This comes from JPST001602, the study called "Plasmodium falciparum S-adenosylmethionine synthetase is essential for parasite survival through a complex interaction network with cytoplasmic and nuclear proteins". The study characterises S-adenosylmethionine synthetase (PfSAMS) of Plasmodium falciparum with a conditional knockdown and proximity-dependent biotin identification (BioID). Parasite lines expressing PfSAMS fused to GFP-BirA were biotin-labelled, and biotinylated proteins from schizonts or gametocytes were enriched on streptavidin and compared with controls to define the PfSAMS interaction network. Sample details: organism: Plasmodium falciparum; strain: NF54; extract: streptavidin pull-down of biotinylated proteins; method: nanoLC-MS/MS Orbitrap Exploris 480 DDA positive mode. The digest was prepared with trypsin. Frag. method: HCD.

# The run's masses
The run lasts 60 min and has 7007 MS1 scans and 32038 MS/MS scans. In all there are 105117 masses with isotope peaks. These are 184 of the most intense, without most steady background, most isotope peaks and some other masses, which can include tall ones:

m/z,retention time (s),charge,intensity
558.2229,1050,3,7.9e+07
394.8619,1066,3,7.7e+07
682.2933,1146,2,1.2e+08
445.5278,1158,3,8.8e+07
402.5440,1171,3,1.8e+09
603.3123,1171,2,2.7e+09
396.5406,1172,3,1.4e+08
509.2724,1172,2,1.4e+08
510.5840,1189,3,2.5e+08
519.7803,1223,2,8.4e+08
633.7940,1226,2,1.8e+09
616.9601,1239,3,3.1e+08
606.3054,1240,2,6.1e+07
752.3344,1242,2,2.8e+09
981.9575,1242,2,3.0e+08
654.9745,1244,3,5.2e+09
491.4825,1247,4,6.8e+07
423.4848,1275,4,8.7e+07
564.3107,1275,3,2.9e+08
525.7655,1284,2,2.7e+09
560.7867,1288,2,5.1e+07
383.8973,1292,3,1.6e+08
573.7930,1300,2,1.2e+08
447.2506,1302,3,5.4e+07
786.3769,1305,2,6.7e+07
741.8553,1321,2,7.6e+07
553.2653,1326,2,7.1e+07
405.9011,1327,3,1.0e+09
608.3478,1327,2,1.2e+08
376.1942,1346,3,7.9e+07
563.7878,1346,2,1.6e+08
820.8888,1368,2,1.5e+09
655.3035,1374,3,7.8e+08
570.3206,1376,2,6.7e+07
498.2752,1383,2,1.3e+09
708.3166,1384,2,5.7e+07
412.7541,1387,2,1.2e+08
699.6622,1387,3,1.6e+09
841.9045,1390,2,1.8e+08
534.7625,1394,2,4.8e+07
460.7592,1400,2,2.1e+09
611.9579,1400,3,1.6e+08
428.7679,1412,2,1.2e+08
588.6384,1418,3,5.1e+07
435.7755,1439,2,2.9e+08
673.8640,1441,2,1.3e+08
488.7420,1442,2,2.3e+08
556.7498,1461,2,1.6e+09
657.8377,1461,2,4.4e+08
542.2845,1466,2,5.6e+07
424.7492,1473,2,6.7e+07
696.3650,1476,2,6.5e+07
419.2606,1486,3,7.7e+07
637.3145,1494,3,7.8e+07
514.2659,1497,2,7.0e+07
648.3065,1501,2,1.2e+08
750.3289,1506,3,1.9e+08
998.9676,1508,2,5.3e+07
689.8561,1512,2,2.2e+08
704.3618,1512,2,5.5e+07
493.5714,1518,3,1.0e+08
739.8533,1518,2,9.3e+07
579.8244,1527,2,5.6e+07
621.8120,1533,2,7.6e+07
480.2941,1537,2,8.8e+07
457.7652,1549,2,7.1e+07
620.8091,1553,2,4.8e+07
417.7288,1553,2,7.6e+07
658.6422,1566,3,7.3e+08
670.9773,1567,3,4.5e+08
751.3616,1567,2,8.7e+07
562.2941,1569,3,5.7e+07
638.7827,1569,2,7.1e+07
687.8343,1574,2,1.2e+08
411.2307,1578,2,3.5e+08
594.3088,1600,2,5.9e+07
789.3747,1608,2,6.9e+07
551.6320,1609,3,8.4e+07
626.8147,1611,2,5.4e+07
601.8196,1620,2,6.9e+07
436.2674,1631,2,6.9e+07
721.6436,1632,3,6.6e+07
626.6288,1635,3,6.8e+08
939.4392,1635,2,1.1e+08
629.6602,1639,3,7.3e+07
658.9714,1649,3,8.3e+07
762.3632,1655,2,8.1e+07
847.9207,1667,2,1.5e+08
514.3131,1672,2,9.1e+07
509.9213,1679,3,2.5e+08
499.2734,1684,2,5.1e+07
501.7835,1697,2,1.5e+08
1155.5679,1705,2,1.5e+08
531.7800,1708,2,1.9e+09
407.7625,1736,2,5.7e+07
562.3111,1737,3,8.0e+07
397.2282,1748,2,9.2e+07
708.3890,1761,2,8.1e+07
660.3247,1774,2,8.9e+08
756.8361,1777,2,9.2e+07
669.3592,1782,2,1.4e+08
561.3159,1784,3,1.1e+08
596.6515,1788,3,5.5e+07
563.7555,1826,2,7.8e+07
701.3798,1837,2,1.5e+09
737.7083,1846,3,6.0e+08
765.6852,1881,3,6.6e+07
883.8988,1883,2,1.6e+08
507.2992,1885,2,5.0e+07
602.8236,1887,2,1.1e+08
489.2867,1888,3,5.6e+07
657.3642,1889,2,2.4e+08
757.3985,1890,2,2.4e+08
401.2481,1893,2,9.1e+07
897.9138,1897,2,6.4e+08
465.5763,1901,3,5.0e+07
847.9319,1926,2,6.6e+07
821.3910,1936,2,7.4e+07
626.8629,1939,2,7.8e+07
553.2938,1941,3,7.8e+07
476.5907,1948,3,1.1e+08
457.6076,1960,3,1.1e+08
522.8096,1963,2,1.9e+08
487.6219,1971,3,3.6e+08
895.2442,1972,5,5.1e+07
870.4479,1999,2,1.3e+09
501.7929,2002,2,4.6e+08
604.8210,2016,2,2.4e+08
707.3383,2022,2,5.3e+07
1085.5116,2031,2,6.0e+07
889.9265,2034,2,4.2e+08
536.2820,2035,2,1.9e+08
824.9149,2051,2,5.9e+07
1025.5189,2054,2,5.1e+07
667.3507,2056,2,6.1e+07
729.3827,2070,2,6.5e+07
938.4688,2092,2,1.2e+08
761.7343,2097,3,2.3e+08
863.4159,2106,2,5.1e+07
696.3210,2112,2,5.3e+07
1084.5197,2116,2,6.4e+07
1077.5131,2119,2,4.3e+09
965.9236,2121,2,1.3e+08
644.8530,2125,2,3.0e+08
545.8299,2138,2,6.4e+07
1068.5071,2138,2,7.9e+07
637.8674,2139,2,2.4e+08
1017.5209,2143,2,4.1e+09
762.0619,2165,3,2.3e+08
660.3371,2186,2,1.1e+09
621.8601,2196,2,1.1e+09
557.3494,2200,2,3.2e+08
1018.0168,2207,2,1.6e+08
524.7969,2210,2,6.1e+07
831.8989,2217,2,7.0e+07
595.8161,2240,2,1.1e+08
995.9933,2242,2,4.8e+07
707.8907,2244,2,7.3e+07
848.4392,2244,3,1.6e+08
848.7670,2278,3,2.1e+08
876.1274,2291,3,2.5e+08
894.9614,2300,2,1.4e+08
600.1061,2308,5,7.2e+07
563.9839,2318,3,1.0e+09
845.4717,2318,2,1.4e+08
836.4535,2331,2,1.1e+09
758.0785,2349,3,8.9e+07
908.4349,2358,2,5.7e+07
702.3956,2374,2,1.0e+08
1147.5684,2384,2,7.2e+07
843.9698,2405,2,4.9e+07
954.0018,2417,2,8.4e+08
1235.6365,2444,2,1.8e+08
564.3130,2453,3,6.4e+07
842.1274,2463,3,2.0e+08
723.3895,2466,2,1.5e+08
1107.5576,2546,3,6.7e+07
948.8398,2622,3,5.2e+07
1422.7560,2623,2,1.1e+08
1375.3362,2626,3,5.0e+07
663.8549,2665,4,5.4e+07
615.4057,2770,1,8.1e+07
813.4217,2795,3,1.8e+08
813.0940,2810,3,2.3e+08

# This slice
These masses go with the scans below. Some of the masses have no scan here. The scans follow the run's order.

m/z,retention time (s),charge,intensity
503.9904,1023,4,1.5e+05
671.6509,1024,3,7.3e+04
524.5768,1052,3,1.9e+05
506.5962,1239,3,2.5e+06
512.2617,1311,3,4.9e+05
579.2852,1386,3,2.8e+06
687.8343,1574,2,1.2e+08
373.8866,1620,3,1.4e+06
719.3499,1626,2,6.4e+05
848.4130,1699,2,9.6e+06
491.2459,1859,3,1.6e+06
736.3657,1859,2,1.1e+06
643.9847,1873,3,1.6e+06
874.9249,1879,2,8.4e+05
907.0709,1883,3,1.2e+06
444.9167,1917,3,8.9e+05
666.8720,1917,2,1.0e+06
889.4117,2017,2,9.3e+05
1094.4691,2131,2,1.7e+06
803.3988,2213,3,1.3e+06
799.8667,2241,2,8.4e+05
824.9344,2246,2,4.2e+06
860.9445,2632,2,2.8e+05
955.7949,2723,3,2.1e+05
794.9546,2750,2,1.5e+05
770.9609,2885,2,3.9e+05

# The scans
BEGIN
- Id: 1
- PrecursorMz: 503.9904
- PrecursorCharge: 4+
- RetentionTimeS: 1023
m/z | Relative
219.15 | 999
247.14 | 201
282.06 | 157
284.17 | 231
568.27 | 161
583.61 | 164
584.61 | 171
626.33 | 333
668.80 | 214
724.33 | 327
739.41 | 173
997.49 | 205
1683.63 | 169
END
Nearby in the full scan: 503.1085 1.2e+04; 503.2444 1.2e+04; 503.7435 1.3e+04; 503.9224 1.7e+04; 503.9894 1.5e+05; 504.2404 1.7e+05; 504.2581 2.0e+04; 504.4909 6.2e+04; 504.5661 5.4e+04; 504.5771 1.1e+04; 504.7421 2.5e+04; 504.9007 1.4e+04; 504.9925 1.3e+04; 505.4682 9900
Assignments:
- 219.15: a2+
- 247.14: b2+
- 284.17: y2+
- 626.33: y5+
- 668.80: y11++
- 724.33: y12-NH3++
- 739.41: y6+
- 997.49: y8+
Likeliest peptide: FVQSSQSDHEEIN[+0.9840]NLHK (weak); or FVQSSQSDHEEINN[+0.9840]LHK (weak)
Localization is not certain.

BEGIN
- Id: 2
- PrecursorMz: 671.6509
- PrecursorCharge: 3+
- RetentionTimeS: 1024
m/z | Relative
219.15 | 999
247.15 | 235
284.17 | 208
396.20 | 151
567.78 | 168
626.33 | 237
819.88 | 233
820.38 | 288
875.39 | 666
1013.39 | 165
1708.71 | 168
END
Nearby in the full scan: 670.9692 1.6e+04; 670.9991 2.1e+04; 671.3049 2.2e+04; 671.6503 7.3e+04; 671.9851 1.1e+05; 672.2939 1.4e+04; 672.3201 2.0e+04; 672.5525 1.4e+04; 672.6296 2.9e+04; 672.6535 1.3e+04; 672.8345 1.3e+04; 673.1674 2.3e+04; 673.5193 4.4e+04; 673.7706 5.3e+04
Assignments:
- 219.15: a2+
- 247.15: b2+
- 284.17: y2+
- 567.78: y9++
- 626.33: y5+
- 819.88: y14++
- 820.38: y14++ M+1
- 875.39: y15-NH3++
Likeliest peptide: FVQSSQSDHEEIN[+0.9840]NLHK (weak); or FVQSSQSDHEEINN[+0.9840]LHK (weak)
Localization is not certain.

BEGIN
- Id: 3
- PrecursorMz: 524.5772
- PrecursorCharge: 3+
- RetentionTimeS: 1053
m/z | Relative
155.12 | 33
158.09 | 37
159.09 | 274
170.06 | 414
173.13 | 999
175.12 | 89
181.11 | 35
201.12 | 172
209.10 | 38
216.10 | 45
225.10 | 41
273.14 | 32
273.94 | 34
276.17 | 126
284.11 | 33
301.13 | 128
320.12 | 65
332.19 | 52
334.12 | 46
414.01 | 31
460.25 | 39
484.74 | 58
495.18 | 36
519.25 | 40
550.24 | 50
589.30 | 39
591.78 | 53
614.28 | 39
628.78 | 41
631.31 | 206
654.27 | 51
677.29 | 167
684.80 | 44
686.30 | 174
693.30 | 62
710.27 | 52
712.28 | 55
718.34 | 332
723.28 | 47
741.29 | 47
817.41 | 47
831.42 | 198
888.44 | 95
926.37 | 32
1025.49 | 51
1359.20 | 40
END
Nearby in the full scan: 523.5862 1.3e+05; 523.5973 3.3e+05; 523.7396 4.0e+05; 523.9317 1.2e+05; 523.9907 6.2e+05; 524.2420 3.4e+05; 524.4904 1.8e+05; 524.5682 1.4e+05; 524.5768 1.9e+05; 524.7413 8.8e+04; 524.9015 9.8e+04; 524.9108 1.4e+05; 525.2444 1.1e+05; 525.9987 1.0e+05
Assignments:
- 158.09: y1-NH3+
- 173.13: a2+
- 175.12: y1+
- 201.12: b2+
- 276.17: y2+
- 484.74: y8++
- 614.28: y5-NH3+
- 631.31: y5+
- 677.29: y11-H2O++
- 686.30: y11++
- 718.34: y6+
- 741.29: b6+
- 831.42: y7+
Likeliest peptide: SIEC[+57.0215]NHLSPEETR (very strong)

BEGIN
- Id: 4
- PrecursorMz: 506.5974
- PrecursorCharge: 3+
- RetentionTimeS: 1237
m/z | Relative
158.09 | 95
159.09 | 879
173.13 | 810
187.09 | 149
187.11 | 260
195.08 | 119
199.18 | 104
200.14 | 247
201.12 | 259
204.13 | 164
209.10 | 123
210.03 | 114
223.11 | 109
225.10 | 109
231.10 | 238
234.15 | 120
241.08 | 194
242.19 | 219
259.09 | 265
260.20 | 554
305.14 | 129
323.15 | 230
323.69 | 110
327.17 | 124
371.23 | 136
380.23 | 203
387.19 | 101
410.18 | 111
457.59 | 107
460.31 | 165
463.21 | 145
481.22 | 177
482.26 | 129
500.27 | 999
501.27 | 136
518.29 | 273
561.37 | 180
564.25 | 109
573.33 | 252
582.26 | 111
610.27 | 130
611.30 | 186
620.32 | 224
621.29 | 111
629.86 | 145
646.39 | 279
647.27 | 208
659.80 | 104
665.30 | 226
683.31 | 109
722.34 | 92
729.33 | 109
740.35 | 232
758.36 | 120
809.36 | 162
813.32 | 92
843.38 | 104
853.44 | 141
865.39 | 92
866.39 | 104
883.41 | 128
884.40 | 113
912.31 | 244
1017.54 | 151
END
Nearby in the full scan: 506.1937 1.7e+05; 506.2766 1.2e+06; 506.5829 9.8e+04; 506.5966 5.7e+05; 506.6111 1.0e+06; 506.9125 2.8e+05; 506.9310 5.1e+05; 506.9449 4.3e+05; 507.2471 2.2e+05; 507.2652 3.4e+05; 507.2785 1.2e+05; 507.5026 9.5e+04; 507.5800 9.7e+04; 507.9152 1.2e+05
Assignments:
- 200.14: a2+
- 242.19: y2-H2O+
- 260.20: y2+
- 460.31: y4+
- 561.37: y5+
- 564.25: b10-H2O++
- 729.33: b6+
- 843.38: b7+
Likeliest peptide: NIHSYNNNTSLLK (strong)

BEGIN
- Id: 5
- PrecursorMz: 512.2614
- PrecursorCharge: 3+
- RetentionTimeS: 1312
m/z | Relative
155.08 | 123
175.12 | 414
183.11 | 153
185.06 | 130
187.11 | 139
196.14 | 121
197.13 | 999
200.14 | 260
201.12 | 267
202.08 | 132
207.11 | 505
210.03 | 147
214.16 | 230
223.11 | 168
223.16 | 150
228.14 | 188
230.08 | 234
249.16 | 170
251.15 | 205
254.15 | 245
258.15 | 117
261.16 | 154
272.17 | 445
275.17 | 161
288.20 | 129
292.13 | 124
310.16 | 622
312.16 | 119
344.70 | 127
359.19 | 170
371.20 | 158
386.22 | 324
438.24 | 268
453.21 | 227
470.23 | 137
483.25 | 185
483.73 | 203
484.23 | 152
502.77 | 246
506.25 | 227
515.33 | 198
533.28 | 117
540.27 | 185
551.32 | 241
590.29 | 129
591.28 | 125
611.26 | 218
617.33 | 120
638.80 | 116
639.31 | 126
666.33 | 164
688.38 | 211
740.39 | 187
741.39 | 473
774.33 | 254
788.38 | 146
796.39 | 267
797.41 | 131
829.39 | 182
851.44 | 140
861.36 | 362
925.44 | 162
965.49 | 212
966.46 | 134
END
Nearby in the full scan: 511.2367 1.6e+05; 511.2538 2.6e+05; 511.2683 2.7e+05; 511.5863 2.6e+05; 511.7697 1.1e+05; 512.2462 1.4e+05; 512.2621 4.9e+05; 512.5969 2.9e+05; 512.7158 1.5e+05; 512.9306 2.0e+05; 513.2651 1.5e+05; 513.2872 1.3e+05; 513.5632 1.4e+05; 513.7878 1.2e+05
Assignments:
- 214.16: a2+
- 258.15: y2-NH3+
- 275.17: y2+
- 344.70: y5++
- 438.24: y3+
- 453.21: b4-H2O+
- 483.25: y7++
- 483.73: b8-H2O++
- 506.25: prec-H2O+++
- 540.27: b9-H2O++
- 551.32: y4+
- 590.29: y9++
- 638.80: y10-NH3++
- 639.31: y10-NH3++ M+1
- 666.33: b6-H2O+
- 688.38: y5+
- 829.39: b7-H2O+
- 851.44: y6+
- 965.49: y7+
Likeliest peptide: QLNDVNYHIYQK (very strong)

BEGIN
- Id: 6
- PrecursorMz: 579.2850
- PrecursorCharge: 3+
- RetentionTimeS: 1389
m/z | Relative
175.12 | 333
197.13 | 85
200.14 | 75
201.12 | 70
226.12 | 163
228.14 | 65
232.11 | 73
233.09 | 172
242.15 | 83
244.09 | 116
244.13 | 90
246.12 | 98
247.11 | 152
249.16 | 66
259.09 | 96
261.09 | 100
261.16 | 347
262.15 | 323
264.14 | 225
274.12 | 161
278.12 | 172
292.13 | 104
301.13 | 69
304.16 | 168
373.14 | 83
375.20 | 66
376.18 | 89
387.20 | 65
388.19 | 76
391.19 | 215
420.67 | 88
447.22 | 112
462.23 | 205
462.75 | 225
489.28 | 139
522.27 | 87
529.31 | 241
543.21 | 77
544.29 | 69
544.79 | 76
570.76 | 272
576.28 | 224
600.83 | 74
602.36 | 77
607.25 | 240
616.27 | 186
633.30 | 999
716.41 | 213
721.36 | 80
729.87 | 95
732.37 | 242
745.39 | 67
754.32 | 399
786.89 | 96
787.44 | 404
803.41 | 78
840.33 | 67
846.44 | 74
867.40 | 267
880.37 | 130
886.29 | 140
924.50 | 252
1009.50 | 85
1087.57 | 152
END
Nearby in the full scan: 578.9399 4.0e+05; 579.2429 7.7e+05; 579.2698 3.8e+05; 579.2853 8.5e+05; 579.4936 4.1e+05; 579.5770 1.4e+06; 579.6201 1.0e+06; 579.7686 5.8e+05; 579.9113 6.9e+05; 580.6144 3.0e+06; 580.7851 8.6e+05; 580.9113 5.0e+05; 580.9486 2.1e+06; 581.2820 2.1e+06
Assignments:
- 175.12: y1+
- 261.09: b2-NH3+
- 278.12: b2+
- 373.14: internal-NEE
- 462.75: y8++
- 489.28: y4+
- 544.29: y9++
- 544.79: y9++ M+1
- 600.83: y10++
- 602.36: y5+
- 721.36: y12-NH3++
- 729.87: y12++
- 786.89: y13++
- 787.44: y7+
- 924.50: y8+
- 1087.57: y9+
Likeliest peptide: YNEEIYHANISVQR (very strong)
Likely co-fragmented peptide: QYIFC[+57.0215]ADNK, 2+, precursor 579.77. Ions: y2+ 261.16, b2+ 292.13, y3+ 376.18, y4+ 447.22, y5+ 607.25, y6+ 754.32, y7+ 867.40

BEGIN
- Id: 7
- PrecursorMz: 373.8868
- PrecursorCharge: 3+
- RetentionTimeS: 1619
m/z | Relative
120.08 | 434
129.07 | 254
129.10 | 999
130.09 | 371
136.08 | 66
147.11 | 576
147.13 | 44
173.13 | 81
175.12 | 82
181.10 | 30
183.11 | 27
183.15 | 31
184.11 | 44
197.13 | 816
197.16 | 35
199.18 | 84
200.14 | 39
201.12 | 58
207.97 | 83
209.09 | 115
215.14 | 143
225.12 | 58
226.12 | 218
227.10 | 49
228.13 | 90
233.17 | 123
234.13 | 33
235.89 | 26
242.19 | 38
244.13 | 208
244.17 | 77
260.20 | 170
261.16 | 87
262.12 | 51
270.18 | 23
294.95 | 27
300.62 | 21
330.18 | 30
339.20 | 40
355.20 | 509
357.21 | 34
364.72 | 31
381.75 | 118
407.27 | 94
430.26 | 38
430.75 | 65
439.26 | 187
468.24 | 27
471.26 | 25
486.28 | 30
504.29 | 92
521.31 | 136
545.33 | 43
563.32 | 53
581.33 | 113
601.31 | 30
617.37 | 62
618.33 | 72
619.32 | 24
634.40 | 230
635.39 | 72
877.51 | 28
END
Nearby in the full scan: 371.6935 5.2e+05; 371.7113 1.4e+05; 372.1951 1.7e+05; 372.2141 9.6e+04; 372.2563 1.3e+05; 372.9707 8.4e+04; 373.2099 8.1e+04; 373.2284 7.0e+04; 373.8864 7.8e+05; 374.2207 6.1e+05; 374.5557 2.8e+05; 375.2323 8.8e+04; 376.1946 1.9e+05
Assignments:
- 120.08: immonium F
- 129.10: y1-H2O+
- 130.09: y1-NH3+
- 147.11: y1+
- 215.14: a2+
- 225.12: b2-H2O+
- 242.19: y2-H2O+
- 260.20: y2+
- 261.16: y4++
- 381.75: y6++
- 407.27: y3+
- 430.26: y7-H2O++
- 430.75: y7-NH3++
- 439.26: y7++
- 468.24: b4-H2O+
- 471.26: internal-DKLN
- 504.29: y4-NH3+
- 521.31: y4+
- 581.33: b5-H2O+
- 617.37: y5-NH3+
- 634.40: y5+
- 877.51: y7+
Likeliest peptide: EIDKLNFIK (very strong)

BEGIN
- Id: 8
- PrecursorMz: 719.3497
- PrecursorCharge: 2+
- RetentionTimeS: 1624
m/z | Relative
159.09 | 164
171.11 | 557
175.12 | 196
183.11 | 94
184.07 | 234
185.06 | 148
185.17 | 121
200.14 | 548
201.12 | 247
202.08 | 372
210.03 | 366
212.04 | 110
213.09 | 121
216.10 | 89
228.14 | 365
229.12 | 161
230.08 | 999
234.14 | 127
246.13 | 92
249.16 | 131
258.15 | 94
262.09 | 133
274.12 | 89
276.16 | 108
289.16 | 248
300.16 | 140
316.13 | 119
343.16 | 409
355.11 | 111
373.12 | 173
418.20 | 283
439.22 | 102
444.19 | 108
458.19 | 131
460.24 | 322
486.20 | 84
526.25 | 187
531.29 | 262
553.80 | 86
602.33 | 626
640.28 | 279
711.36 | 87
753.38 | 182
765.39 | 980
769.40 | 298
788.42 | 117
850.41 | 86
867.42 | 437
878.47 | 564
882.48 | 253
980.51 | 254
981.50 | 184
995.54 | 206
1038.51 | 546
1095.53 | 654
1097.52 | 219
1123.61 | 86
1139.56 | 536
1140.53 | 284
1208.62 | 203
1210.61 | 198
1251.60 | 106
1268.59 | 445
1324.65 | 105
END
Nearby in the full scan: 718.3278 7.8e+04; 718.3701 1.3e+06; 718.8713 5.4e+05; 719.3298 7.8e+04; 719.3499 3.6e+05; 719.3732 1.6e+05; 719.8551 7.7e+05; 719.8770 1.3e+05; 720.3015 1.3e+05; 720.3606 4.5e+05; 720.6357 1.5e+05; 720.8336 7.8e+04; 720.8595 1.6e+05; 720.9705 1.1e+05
Assignments:
- 202.08: a2+
- 230.08: b2+
- 258.15: y2-H2O+
- 276.16: y2+
- 343.16: b3+
- 439.22: y3+
- 458.19: b4+
- 526.25: y4+
- 753.38: y6+
- 867.42: y7+
- 980.51: y8+
- 1095.53: y9+
- 1208.62: y10+
Likeliest peptide: NDIDININSYEK (very strong)

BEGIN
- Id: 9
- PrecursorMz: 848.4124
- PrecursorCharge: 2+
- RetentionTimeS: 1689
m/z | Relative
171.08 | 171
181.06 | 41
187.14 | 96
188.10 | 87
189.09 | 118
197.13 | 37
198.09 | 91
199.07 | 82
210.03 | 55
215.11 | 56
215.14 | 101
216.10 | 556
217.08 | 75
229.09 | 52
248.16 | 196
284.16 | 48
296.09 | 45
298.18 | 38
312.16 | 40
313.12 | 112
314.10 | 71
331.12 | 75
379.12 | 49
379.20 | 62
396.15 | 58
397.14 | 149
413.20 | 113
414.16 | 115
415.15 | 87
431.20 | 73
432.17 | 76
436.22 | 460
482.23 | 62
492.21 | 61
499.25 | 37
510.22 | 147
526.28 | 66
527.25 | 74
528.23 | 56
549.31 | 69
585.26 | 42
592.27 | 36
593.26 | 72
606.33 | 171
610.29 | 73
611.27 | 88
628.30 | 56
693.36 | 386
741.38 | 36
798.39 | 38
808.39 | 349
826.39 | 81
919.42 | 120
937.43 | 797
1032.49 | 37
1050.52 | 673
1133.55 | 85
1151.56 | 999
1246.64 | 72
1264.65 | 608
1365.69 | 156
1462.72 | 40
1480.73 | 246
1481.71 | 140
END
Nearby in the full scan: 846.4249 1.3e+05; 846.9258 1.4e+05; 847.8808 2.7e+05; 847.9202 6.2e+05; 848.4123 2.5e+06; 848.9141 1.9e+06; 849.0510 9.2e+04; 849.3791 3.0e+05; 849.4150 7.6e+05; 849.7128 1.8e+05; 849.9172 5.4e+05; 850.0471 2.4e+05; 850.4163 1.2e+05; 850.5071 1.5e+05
Assignments:
- 187.14: internal-TL-CO
- 188.10: a2+
- 197.13: internal-TL-H2O
- 198.09: b2-H2O+
- 199.07: b2-NH3+
- 215.14: internal-TL
- 216.10: b2+
- 248.16: y2+
- 313.12: b3-H2O+
- 314.10: b3-NH3+
- 331.12: b3+
- 379.20: y3+
- 414.16: b4-H2O+
- 415.15: b4-NH3+
- 432.17: b4+
- 436.22: y4+
- 527.25: b5-H2O+
- 528.23: b5-NH3+
- 549.31: y5+
- 606.33: y6+
- 628.30: b6-H2O+
- 693.36: y7+
- 741.38: b7-H2O+
- 808.39: y8+
- 919.42: y9-H2O+
- 937.43: y9+
- 1050.52: y10+
- 1133.55: y11-H2O+
- 1151.56: y11+
- 1246.64: y12-H2O+
- 1264.65: y12+
- 1365.69: y13+
- 1462.72: y14-H2O+
- 1480.73: y14+
Likeliest peptide: TNN[+0.9840]TLTIEDSGIGMTK (very strong)

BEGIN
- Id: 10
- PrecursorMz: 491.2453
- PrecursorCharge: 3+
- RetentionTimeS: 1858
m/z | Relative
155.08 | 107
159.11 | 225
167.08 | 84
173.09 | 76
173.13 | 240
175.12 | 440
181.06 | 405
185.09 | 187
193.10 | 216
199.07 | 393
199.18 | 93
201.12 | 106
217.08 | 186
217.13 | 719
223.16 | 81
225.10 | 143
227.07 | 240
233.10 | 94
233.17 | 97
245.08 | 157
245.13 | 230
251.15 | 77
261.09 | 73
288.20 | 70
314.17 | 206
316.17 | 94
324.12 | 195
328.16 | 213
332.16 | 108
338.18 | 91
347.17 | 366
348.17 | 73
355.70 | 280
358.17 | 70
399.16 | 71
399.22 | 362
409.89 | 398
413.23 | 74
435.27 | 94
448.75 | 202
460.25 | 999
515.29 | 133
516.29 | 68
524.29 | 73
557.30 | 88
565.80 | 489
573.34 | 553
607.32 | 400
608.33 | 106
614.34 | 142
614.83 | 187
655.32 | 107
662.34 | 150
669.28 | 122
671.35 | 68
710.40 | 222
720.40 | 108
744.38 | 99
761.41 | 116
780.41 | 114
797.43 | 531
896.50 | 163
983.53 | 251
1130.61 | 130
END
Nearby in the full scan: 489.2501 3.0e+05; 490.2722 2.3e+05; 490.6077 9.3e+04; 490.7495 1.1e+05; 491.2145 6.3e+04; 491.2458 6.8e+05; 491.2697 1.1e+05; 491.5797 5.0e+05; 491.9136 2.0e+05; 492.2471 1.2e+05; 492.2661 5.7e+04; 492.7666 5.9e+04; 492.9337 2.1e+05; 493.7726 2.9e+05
Assignments:
- 175.12: y1+
- 217.08: a2+
- 217.13: internal-PF-CO
- 223.16: internal-HI-CO
- 225.10: internal-SH
- 227.07: b2-H2O+
- 245.08: b2+
- 245.13: internal-PF
- 251.15: internal-HI
- 324.12: b3-H2O+
- 332.16: internal-PFS
- 338.18: internal-SHI
- 347.17: y3+
- 355.70: y6++
- 399.22: y7++
- 409.89: y11+++
- 448.75: y8++
- 460.25: y4+
- 565.80: y10++
- 573.34: y5+
- 614.34: y11++
- 614.83: y11++ M+1
- 655.32: internal-PFSVSH
- 710.40: y6+
- 780.41: y7-NH3+
- 797.43: y7+
- 896.50: y8+
- 983.53: y9+
- 1130.61: y10+
Likeliest peptide: EDPFSVSHIIGDR (very strong)

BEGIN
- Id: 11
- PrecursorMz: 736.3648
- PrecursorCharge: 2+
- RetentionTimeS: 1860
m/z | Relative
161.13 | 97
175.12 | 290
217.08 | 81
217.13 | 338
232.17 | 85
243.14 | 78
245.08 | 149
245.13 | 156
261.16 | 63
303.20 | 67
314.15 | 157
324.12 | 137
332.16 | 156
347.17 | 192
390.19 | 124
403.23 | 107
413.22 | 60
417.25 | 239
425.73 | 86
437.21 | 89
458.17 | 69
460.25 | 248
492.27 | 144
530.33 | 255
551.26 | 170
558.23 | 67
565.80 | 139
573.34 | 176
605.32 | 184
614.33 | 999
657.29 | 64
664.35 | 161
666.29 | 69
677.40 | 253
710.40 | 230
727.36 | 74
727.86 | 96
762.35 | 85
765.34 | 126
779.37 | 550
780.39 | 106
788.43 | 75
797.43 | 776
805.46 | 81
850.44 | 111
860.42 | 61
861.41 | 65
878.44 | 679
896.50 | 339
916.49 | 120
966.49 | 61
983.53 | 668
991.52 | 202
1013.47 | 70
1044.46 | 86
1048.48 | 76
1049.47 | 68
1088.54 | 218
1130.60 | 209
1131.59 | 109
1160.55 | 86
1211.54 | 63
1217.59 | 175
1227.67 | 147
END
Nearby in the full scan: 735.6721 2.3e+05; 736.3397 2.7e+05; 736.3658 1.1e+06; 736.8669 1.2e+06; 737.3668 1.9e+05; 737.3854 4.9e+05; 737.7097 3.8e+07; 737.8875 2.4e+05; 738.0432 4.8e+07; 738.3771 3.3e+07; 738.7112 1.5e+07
Same neutral mass as scan 10, at another charge and at about the same time. Shared peaks include scan 10's y5+, y6+, y7+, y8+, y9+, y10+, y10++ and y11++.
Assignments:
- 175.12: y1+
- 217.08: a2+
- 217.13: internal-PF-CO
- 245.08: b2+
- 245.13: internal-PF
- 314.15: internal-PFS-H2O
- 324.12: b3-H2O+
- 332.16: internal-PFS
- 347.17: y3+
- 460.25: y4+
- 492.27: y9++
- 558.23: b5-H2O+
- 565.80: y10++
- 573.34: y5+
- 605.32: y11-H2O++
- 614.33: y11++
- 657.29: b6-H2O+
- 710.40: y6+
- 727.36: prec-H2O++
- 727.86: prec-H2O++ M+1
- 797.43: y7+
- 896.50: y8+
- 966.49: y9-NH3+
- 983.53: y9+
- 1130.60: y10+
- 1227.67: y11+
Likeliest peptide: EDPFSVSHIIGDR (very strong)

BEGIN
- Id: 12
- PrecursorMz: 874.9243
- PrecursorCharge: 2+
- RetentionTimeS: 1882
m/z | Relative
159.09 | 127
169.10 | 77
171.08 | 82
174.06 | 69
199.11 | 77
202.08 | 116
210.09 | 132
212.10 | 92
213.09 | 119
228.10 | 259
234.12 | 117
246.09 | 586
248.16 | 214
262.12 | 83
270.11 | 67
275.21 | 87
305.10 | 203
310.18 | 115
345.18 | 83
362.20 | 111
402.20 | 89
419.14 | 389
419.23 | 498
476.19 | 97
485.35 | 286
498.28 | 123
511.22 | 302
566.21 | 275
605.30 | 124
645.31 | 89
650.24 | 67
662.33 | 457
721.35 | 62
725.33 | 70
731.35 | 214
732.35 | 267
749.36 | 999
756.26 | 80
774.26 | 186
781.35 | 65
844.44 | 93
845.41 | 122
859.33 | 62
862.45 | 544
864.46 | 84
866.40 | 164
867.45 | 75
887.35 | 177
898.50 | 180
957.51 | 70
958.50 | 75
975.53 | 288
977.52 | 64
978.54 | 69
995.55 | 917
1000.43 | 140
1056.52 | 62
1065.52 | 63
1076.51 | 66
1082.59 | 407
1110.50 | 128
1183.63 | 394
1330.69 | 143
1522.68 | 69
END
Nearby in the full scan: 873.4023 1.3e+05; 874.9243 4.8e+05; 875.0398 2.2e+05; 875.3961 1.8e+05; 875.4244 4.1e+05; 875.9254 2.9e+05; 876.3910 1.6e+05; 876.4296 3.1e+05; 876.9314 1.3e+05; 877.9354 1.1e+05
Assignments:
- 174.06: b1+
- 275.21: y2+
- 305.10: b2+
- 419.14: b3+
- 485.35: y4+
- 498.28: y9++
- 511.22: internal-PPSND
- 566.21: b4+
- 898.50: y8+
- 995.55: y9+
- 1082.59: y10+
- 1183.63: y11+
Likeliest peptide: [+42.0106]-MMNFTSPPSNDPIKK (very strong)

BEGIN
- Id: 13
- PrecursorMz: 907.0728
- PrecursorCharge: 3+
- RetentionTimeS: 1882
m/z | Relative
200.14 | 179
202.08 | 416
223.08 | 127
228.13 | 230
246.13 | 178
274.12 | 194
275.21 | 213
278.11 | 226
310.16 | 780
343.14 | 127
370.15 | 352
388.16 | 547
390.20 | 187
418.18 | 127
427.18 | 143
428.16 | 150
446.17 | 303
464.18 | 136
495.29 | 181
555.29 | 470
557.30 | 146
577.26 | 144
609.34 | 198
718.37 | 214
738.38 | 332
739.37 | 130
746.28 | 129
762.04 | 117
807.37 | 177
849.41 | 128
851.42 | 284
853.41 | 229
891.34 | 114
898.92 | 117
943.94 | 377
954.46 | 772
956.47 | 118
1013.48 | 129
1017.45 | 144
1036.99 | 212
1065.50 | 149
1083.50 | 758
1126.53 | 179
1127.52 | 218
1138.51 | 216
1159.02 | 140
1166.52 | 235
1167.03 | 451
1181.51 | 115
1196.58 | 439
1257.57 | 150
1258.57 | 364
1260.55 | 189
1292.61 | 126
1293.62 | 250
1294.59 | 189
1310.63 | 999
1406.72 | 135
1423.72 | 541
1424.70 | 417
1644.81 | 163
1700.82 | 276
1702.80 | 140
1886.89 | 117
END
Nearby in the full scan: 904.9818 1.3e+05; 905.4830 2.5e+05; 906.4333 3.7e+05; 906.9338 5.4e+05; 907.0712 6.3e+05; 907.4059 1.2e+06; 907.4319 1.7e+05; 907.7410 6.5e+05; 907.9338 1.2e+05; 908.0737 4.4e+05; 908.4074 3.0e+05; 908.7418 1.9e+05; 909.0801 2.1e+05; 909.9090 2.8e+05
Assignments:
- 200.14: internal-IN-CO
- 202.08: b2+
- 228.13: internal-IN
- 246.13: internal-SW-CO
- 274.12: internal-SW
- 275.21: y2+
- 278.11: internal-GGY
- 370.15: b3-H2O+
- 388.16: b3+
- 418.18: internal-SWGS
- 427.18: b4-H2O+
- 428.16: b4-NH3+
- 446.17: internal-WGSD
- 464.18: internal-ENGY
- 495.29: y4+
- 609.34: y5+
- 738.38: y6+
- 853.41: y7+
- 943.94: y17++
- 954.46: y8+
- 1036.99: y18++
- 1065.50: y9-H2O+
- 1083.50: y9+
- 1166.52: y21++
- 1167.03: y21++ M+1
- 1196.58: y10+
- 1292.61: y11-H2O+
- 1310.63: y11+
- 1423.72: y12+
- 1700.82: y15+
- 1886.89: y17+
Likeliest peptide: NSWGSDWGEGGYINLETDENGYKK (very strong)

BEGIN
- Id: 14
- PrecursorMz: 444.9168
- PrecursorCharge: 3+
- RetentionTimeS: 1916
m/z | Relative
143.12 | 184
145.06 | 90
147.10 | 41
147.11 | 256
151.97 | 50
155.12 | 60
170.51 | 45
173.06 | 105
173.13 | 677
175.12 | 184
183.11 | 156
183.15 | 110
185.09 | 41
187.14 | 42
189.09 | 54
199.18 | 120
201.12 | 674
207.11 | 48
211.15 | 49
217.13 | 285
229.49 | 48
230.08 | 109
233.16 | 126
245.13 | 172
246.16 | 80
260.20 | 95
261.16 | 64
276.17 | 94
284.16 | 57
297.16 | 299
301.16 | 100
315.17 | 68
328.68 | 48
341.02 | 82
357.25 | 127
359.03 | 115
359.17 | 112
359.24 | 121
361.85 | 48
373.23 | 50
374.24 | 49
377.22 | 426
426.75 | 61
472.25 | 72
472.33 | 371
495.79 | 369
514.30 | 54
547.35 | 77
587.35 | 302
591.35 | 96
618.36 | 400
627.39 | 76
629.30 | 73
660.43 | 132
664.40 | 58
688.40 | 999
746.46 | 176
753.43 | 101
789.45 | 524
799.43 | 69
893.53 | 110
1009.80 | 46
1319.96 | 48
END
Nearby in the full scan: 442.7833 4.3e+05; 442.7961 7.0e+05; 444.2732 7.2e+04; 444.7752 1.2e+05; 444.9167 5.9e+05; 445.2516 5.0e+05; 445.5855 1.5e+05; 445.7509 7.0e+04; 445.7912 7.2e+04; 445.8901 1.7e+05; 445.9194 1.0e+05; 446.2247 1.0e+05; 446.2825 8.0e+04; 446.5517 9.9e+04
Assignments:
- 145.06: a2+
- 147.11: y1+
- 173.06: b2+
- 230.08: b3+
- 260.20: y2+
- 261.16: y4++
- 374.24: y3+
- 495.79: y8++
- 618.36: y5+
- 746.46: y6+
- 893.53: y7+
Likeliest peptide: GDGIPFKPFNIK (very strong)

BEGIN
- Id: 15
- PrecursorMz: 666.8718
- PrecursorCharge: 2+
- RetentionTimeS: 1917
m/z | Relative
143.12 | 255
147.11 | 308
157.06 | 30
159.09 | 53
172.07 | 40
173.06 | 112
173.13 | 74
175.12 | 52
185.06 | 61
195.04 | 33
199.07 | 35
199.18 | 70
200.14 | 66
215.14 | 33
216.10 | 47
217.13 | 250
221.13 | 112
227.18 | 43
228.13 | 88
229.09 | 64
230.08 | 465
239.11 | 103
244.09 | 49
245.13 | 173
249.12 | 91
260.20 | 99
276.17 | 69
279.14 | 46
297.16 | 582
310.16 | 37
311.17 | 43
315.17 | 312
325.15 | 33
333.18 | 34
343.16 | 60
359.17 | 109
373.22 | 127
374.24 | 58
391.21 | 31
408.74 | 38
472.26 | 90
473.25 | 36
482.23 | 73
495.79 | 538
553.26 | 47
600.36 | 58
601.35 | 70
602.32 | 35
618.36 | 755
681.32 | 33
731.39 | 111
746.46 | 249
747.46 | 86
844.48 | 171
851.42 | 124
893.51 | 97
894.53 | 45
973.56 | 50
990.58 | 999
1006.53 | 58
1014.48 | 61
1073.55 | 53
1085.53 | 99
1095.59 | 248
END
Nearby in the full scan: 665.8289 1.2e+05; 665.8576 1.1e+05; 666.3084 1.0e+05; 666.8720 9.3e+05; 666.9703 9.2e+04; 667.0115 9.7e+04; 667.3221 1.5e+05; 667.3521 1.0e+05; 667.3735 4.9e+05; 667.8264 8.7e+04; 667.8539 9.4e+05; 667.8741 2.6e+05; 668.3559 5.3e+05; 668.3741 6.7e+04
Same neutral mass as scan 14, at another charge and at about the same time. Recurring here: scan 14's b2+, b3+, y1+, y2+, y3+, y5+, y6+ and y8++.
Assignments:
- 147.11: y1+
- 173.06: b2+
- 200.14: internal-NI-CO
- 217.13: internal-PF-CO
- 228.13: internal-NI
- 230.08: b3+
- 245.13: internal-PF
- 260.20: y2+
- 276.17: internal-FK
- 315.17: a4+
- 325.15: b4-H2O+
- 343.16: b4+
- 359.17: internal-PFN
- 373.22: internal-PFK
- 374.24: y3+
- 472.26: internal-PFNI
- 495.79: y8++
- 618.36: y5+
- 731.39: internal-PFKPFN
- 746.46: y6+
- 973.56: y8-NH3+
- 990.58: y8+
- 1073.55: b10+
Likeliest peptide: GDGIPFKPFNIK (very strong)

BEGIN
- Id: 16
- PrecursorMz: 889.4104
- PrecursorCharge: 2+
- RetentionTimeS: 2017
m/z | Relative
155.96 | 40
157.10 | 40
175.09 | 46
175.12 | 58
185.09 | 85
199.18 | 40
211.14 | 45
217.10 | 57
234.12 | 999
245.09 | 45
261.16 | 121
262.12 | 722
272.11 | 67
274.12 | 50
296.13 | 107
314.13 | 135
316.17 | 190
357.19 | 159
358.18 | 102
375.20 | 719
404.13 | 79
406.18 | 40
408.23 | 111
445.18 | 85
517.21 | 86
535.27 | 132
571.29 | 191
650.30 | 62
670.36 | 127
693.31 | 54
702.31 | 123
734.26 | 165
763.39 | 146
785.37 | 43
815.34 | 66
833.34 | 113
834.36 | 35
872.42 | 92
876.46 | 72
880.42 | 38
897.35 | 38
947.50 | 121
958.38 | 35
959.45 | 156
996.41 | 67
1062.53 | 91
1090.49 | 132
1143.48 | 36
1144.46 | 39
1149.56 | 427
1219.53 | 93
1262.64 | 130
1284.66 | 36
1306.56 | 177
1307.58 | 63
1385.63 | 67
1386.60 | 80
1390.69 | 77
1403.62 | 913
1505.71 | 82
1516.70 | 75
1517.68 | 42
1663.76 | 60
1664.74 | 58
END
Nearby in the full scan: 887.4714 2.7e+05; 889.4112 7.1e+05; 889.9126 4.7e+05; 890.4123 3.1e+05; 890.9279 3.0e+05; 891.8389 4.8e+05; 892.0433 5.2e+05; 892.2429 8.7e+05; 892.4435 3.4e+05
Assignments:
- 157.10: internal-PS-CO
- 185.09: internal-PS
- 211.14: internal-LP
- 234.12: a2+
- 245.09: b2-NH3+
- 261.16: y2+
- 262.12: b2+
- 296.13: internal-PSE-H2O
- 314.13: internal-PSE
- 357.19: b3-H2O+
- 358.18: b3-NH3+
- 375.20: b3+
- 408.23: y3+
- 445.18: internal-PSEM
- 571.29: y4+
- 670.36: y5+
- 693.31: y12-H2O++
- 702.31: y12++
- 872.42: y7+
- 959.45: y8+
- 1090.49: y9+
- 1219.53: y10+
- 1306.56: y11+
- 1386.60: y12-NH3+
- 1403.62: y12+
- 1516.70: y13+
- 1517.68: b13+
- 1663.76: y14+
Likeliest peptide: NFLPSEMSSDVYFNK (very strong)

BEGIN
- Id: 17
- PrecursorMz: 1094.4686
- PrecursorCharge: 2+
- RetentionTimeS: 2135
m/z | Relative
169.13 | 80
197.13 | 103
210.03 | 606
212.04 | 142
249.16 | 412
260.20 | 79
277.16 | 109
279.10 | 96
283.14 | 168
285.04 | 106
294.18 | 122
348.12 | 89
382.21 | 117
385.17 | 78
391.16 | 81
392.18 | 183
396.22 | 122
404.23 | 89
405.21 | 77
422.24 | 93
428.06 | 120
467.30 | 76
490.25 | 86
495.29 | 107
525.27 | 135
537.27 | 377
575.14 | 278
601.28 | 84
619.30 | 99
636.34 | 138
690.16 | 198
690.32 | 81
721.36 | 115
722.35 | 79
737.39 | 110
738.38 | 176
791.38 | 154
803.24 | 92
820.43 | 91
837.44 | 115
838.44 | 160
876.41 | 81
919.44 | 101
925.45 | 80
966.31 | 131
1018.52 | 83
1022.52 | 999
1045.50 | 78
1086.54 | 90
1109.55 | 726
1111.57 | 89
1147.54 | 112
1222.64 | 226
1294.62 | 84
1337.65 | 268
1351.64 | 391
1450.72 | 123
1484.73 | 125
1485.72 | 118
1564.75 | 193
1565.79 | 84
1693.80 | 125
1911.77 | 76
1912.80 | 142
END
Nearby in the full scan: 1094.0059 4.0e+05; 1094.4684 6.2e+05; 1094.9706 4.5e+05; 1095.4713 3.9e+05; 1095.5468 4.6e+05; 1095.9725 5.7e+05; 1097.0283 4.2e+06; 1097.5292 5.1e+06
Assignments: no ion series assigned
Likeliest peptide: unidentified

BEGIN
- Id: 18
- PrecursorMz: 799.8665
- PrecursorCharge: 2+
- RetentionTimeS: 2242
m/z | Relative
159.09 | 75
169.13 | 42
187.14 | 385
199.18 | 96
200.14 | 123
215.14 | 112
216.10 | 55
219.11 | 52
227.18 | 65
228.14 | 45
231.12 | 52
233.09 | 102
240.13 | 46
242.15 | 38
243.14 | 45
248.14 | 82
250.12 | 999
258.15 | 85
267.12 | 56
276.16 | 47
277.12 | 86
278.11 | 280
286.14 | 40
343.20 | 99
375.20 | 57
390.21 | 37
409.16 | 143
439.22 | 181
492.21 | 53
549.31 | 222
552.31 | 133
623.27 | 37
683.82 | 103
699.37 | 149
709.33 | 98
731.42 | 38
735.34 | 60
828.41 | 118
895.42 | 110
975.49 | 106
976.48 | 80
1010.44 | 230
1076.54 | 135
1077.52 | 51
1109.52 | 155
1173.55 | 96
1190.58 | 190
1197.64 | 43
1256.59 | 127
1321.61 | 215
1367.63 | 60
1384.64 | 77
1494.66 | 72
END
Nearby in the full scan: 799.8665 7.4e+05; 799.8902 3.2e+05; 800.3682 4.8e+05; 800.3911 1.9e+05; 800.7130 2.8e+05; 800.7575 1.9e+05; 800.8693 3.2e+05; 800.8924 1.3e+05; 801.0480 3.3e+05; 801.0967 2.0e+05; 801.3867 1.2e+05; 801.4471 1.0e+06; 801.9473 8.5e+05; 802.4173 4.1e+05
Assignments:
- 216.10: internal-NT
- 250.12: a2+
- 258.15: y2-H2O+
- 276.16: y2+
- 278.11: b2+
- 409.16: b3+
- 439.22: y3+
- 552.31: y4+
- 699.37: y5+
- 828.41: y6+
- 975.49: y7+
- 1076.54: y8+
- 1173.55: y9-NH3+
- 1190.58: y9+
- 1321.61: y10+
Likeliest peptide: NYMNTFEFLYEK (very strong)
Likely co-fragmented peptide: TIQFVDWC[+57.0215]PTGFK, 2+, precursor 799.89. Ions: b2+ 215.14, b3+ 343.20, y5+ 549.31, y6+ 709.33, y7+ 895.42, y9+ 1109.52, y10+ 1256.59, y11+ 1384.64

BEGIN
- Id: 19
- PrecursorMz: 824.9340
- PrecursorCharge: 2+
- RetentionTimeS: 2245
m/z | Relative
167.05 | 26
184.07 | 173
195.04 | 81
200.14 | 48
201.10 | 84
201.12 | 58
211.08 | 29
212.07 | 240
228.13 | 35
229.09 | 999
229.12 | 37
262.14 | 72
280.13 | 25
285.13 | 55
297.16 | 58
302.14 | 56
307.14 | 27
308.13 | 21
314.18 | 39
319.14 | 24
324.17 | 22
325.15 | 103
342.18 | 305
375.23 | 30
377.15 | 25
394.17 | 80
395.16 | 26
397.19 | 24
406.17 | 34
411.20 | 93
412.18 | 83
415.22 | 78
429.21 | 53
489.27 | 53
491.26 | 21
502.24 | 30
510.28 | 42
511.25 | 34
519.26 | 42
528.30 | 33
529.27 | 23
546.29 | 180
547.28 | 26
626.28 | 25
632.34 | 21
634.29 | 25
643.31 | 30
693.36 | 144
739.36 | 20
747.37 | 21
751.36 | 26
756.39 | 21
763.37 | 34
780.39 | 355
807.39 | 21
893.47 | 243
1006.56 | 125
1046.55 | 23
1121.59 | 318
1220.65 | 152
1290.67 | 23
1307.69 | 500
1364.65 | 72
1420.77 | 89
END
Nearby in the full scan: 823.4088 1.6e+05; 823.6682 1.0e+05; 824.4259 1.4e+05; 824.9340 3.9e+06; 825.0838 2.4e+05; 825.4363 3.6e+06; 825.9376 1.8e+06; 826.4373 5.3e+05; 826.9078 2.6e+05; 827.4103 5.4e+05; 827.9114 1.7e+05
Assignments:
- 200.14: internal-NI-CO
- 201.10: a2+
- 201.12: internal-IS
- 211.08: b2-H2O+
- 212.07: b2-NH3+
- 228.13: internal-NI
- 229.09: b2+
- 229.12: internal-DI
- 262.14: y2+
- 302.14: internal-SVD
- 314.18: a3+
- 319.14: internal-FGN
- 324.17: b3-H2O+
- 325.15: b3-NH3+
- 342.18: b3+
- 375.23: y3+
- 406.17: internal-SFGN
- 411.20: b4-H2O+
- 412.18: b4-NH3+
- 415.22: internal-ISVD
- 429.21: b4+
- 489.27: y4+
- 511.25: b5-NH3+
- 529.27: y5-NH3+
- 546.29: y5+
- 626.28: b6-NH3+
- 643.31: b6+
- 693.36: y6+
- 739.36: b7-NH3+
- 756.39: b7+
- 763.37: y7-NH3+
- 780.39: y7+
- 893.47: y8+
- 1006.56: y9+
- 1121.59: y10+
- 1220.65: y11+
- 1307.69: y12+
- 1420.77: y13+
Likeliest peptide: NNISVDIISFGNIDK (very strong)

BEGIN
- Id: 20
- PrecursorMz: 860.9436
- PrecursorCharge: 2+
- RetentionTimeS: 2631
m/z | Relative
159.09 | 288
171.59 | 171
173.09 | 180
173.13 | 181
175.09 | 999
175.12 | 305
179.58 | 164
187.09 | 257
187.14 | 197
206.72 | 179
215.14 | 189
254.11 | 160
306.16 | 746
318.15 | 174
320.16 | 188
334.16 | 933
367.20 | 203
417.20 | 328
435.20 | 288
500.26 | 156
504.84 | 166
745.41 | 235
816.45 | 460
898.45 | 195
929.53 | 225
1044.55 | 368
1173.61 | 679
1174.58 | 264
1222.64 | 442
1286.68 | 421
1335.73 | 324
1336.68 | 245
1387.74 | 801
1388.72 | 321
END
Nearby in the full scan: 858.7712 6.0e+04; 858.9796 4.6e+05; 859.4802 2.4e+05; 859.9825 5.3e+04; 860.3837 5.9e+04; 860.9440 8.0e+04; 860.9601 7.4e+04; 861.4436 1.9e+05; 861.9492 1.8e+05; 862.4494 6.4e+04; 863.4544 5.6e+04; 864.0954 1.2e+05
Assignments:
- 159.09: immonium W
- 187.14: internal-TL-CO
- 215.14: internal-TL
- 306.16: a2+
- 334.16: b2+
- 417.20: b3-H2O+
- 435.20: b3+
- 745.41: y6+
- 816.45: y7+
- 929.53: y8+
- 1044.55: y9+
- 1173.61: y10+
- 1286.68: y11+
- 1387.74: y12+
Likeliest peptide: FWTLEDLANIEIEK (very strong)

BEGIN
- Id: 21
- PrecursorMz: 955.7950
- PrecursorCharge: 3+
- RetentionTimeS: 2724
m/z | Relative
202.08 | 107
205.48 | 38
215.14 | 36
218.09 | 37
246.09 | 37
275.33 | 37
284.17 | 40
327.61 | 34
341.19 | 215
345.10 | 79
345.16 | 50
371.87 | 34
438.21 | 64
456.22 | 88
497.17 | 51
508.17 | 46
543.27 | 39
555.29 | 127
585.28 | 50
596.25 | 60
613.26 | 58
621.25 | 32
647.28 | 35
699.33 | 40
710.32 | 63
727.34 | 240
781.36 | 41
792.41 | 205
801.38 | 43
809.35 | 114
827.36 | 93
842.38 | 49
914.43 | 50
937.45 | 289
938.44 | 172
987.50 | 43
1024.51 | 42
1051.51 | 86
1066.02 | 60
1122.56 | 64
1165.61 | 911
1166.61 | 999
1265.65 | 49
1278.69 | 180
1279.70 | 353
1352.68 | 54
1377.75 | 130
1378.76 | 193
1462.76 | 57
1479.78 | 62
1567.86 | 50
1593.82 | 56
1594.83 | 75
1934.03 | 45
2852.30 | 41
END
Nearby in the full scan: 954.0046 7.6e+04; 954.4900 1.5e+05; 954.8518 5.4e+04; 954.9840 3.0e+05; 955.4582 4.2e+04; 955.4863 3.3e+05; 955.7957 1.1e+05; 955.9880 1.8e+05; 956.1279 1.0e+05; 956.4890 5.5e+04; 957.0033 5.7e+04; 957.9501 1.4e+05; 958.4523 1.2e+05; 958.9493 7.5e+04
Assignments:
- 345.10: b3+
- 508.17: b4+
- 621.25: b5+
- 801.38: y6+
- 914.43: y15-NH3++
- 1051.51: y8+
- 1066.02: y19++
- 1122.56: y20++
- 1265.65: y10+
- 1352.68: y11+
Likeliest peptide: DDNYLLSAGADYTISTLHINSFMFR with an M+1 precursor (strong)

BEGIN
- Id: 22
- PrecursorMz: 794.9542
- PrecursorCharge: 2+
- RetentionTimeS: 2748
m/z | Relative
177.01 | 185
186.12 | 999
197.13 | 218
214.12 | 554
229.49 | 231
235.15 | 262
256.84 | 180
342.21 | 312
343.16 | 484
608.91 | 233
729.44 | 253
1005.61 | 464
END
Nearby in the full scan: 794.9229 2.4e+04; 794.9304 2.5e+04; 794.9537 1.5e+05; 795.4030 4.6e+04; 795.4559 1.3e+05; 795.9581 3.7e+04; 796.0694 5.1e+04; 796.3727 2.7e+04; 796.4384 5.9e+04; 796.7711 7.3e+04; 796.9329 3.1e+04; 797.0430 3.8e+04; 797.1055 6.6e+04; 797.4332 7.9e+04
Assignments:
- 186.12: a2+
- 214.12: b2+
- 343.16: b3+
- 729.44: y6+
- 1005.61: y8+
Likeliest peptide: NVELQYIIDILQK (strong)

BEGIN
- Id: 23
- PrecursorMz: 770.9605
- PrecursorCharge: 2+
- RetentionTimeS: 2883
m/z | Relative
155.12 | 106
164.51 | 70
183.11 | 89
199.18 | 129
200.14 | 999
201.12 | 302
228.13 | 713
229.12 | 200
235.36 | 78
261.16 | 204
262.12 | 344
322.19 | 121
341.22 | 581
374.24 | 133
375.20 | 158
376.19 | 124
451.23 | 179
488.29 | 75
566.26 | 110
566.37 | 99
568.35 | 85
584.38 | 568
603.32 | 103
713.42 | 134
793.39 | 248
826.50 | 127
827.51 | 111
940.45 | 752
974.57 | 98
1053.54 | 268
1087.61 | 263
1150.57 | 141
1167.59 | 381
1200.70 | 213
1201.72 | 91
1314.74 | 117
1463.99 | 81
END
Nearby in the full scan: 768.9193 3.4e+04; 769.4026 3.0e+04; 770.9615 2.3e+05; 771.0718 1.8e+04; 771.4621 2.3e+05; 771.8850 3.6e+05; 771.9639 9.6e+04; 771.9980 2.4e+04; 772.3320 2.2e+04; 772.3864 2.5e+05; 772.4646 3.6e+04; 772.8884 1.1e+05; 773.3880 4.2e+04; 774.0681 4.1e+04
Assignments:
- 200.14: a2+
- 228.13: b2+
- 261.16: y2+
- 262.12: internal-NF
- 341.22: b3+
- 374.24: y3+
- 375.20: internal-INF
- 488.29: internal-LINF
- 568.35: b5+
- 584.38: y5+
- 713.42: y6+
- 826.50: y7+
- 1087.61: y9+
- 1200.70: y10+
Likeliest peptide: NILINFLEPILNK (very strong)
Likely co-fragmented peptide: DLFNLFNLDEFR, 2+, precursor 771.89. Ions: b2+ 229.12, y2+ 322.19, b3+ 376.19, y3+ 451.23, y4+ 566.26, y6+ 793.39, y7+ 940.45, y8+ 1053.54

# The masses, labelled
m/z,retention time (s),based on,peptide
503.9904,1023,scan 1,FVQSSQSDHEEIN[+0.9840]NLHK (site uncertain)
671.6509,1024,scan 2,FVQSSQSDHEEIN[+0.9840]NLHK (site uncertain)
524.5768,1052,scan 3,SIEC[+57.0215]NHLSPEETR
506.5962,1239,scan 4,NIHSYNNNTSLLK
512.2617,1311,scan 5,QLNDVNYHIYQK
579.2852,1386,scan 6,YNEEIYHANISVQR
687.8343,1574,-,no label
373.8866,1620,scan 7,EIDKLNFIK
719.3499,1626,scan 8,NDIDININSYEK
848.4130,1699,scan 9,TNN[+0.9840]TLTIEDSGIGMTK
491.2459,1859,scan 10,EDPFSVSHIIGDR
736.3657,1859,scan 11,EDPFSVSHIIGDR
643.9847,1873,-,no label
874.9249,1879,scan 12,[+42.0106]-MMNFTSPPSNDPIKK
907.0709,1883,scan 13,NSWGSDWGEGGYINLETDENGYKK
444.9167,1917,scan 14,GDGIPFKPFNIK
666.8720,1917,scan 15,GDGIPFKPFNIK
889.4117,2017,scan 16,NFLPSEMSSDVYFNK
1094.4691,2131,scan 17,no label
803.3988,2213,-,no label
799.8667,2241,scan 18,NYMNTFEFLYEK
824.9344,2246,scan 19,NNISVDIISFGNIDK
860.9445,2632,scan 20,FWTLEDLANIEIEK
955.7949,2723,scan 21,DDNYLLSAGADYTISTLHINSFMFR with an M+1 precursor
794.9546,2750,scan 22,NVELQYIIDILQK
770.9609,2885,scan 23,NILINFLEPILNK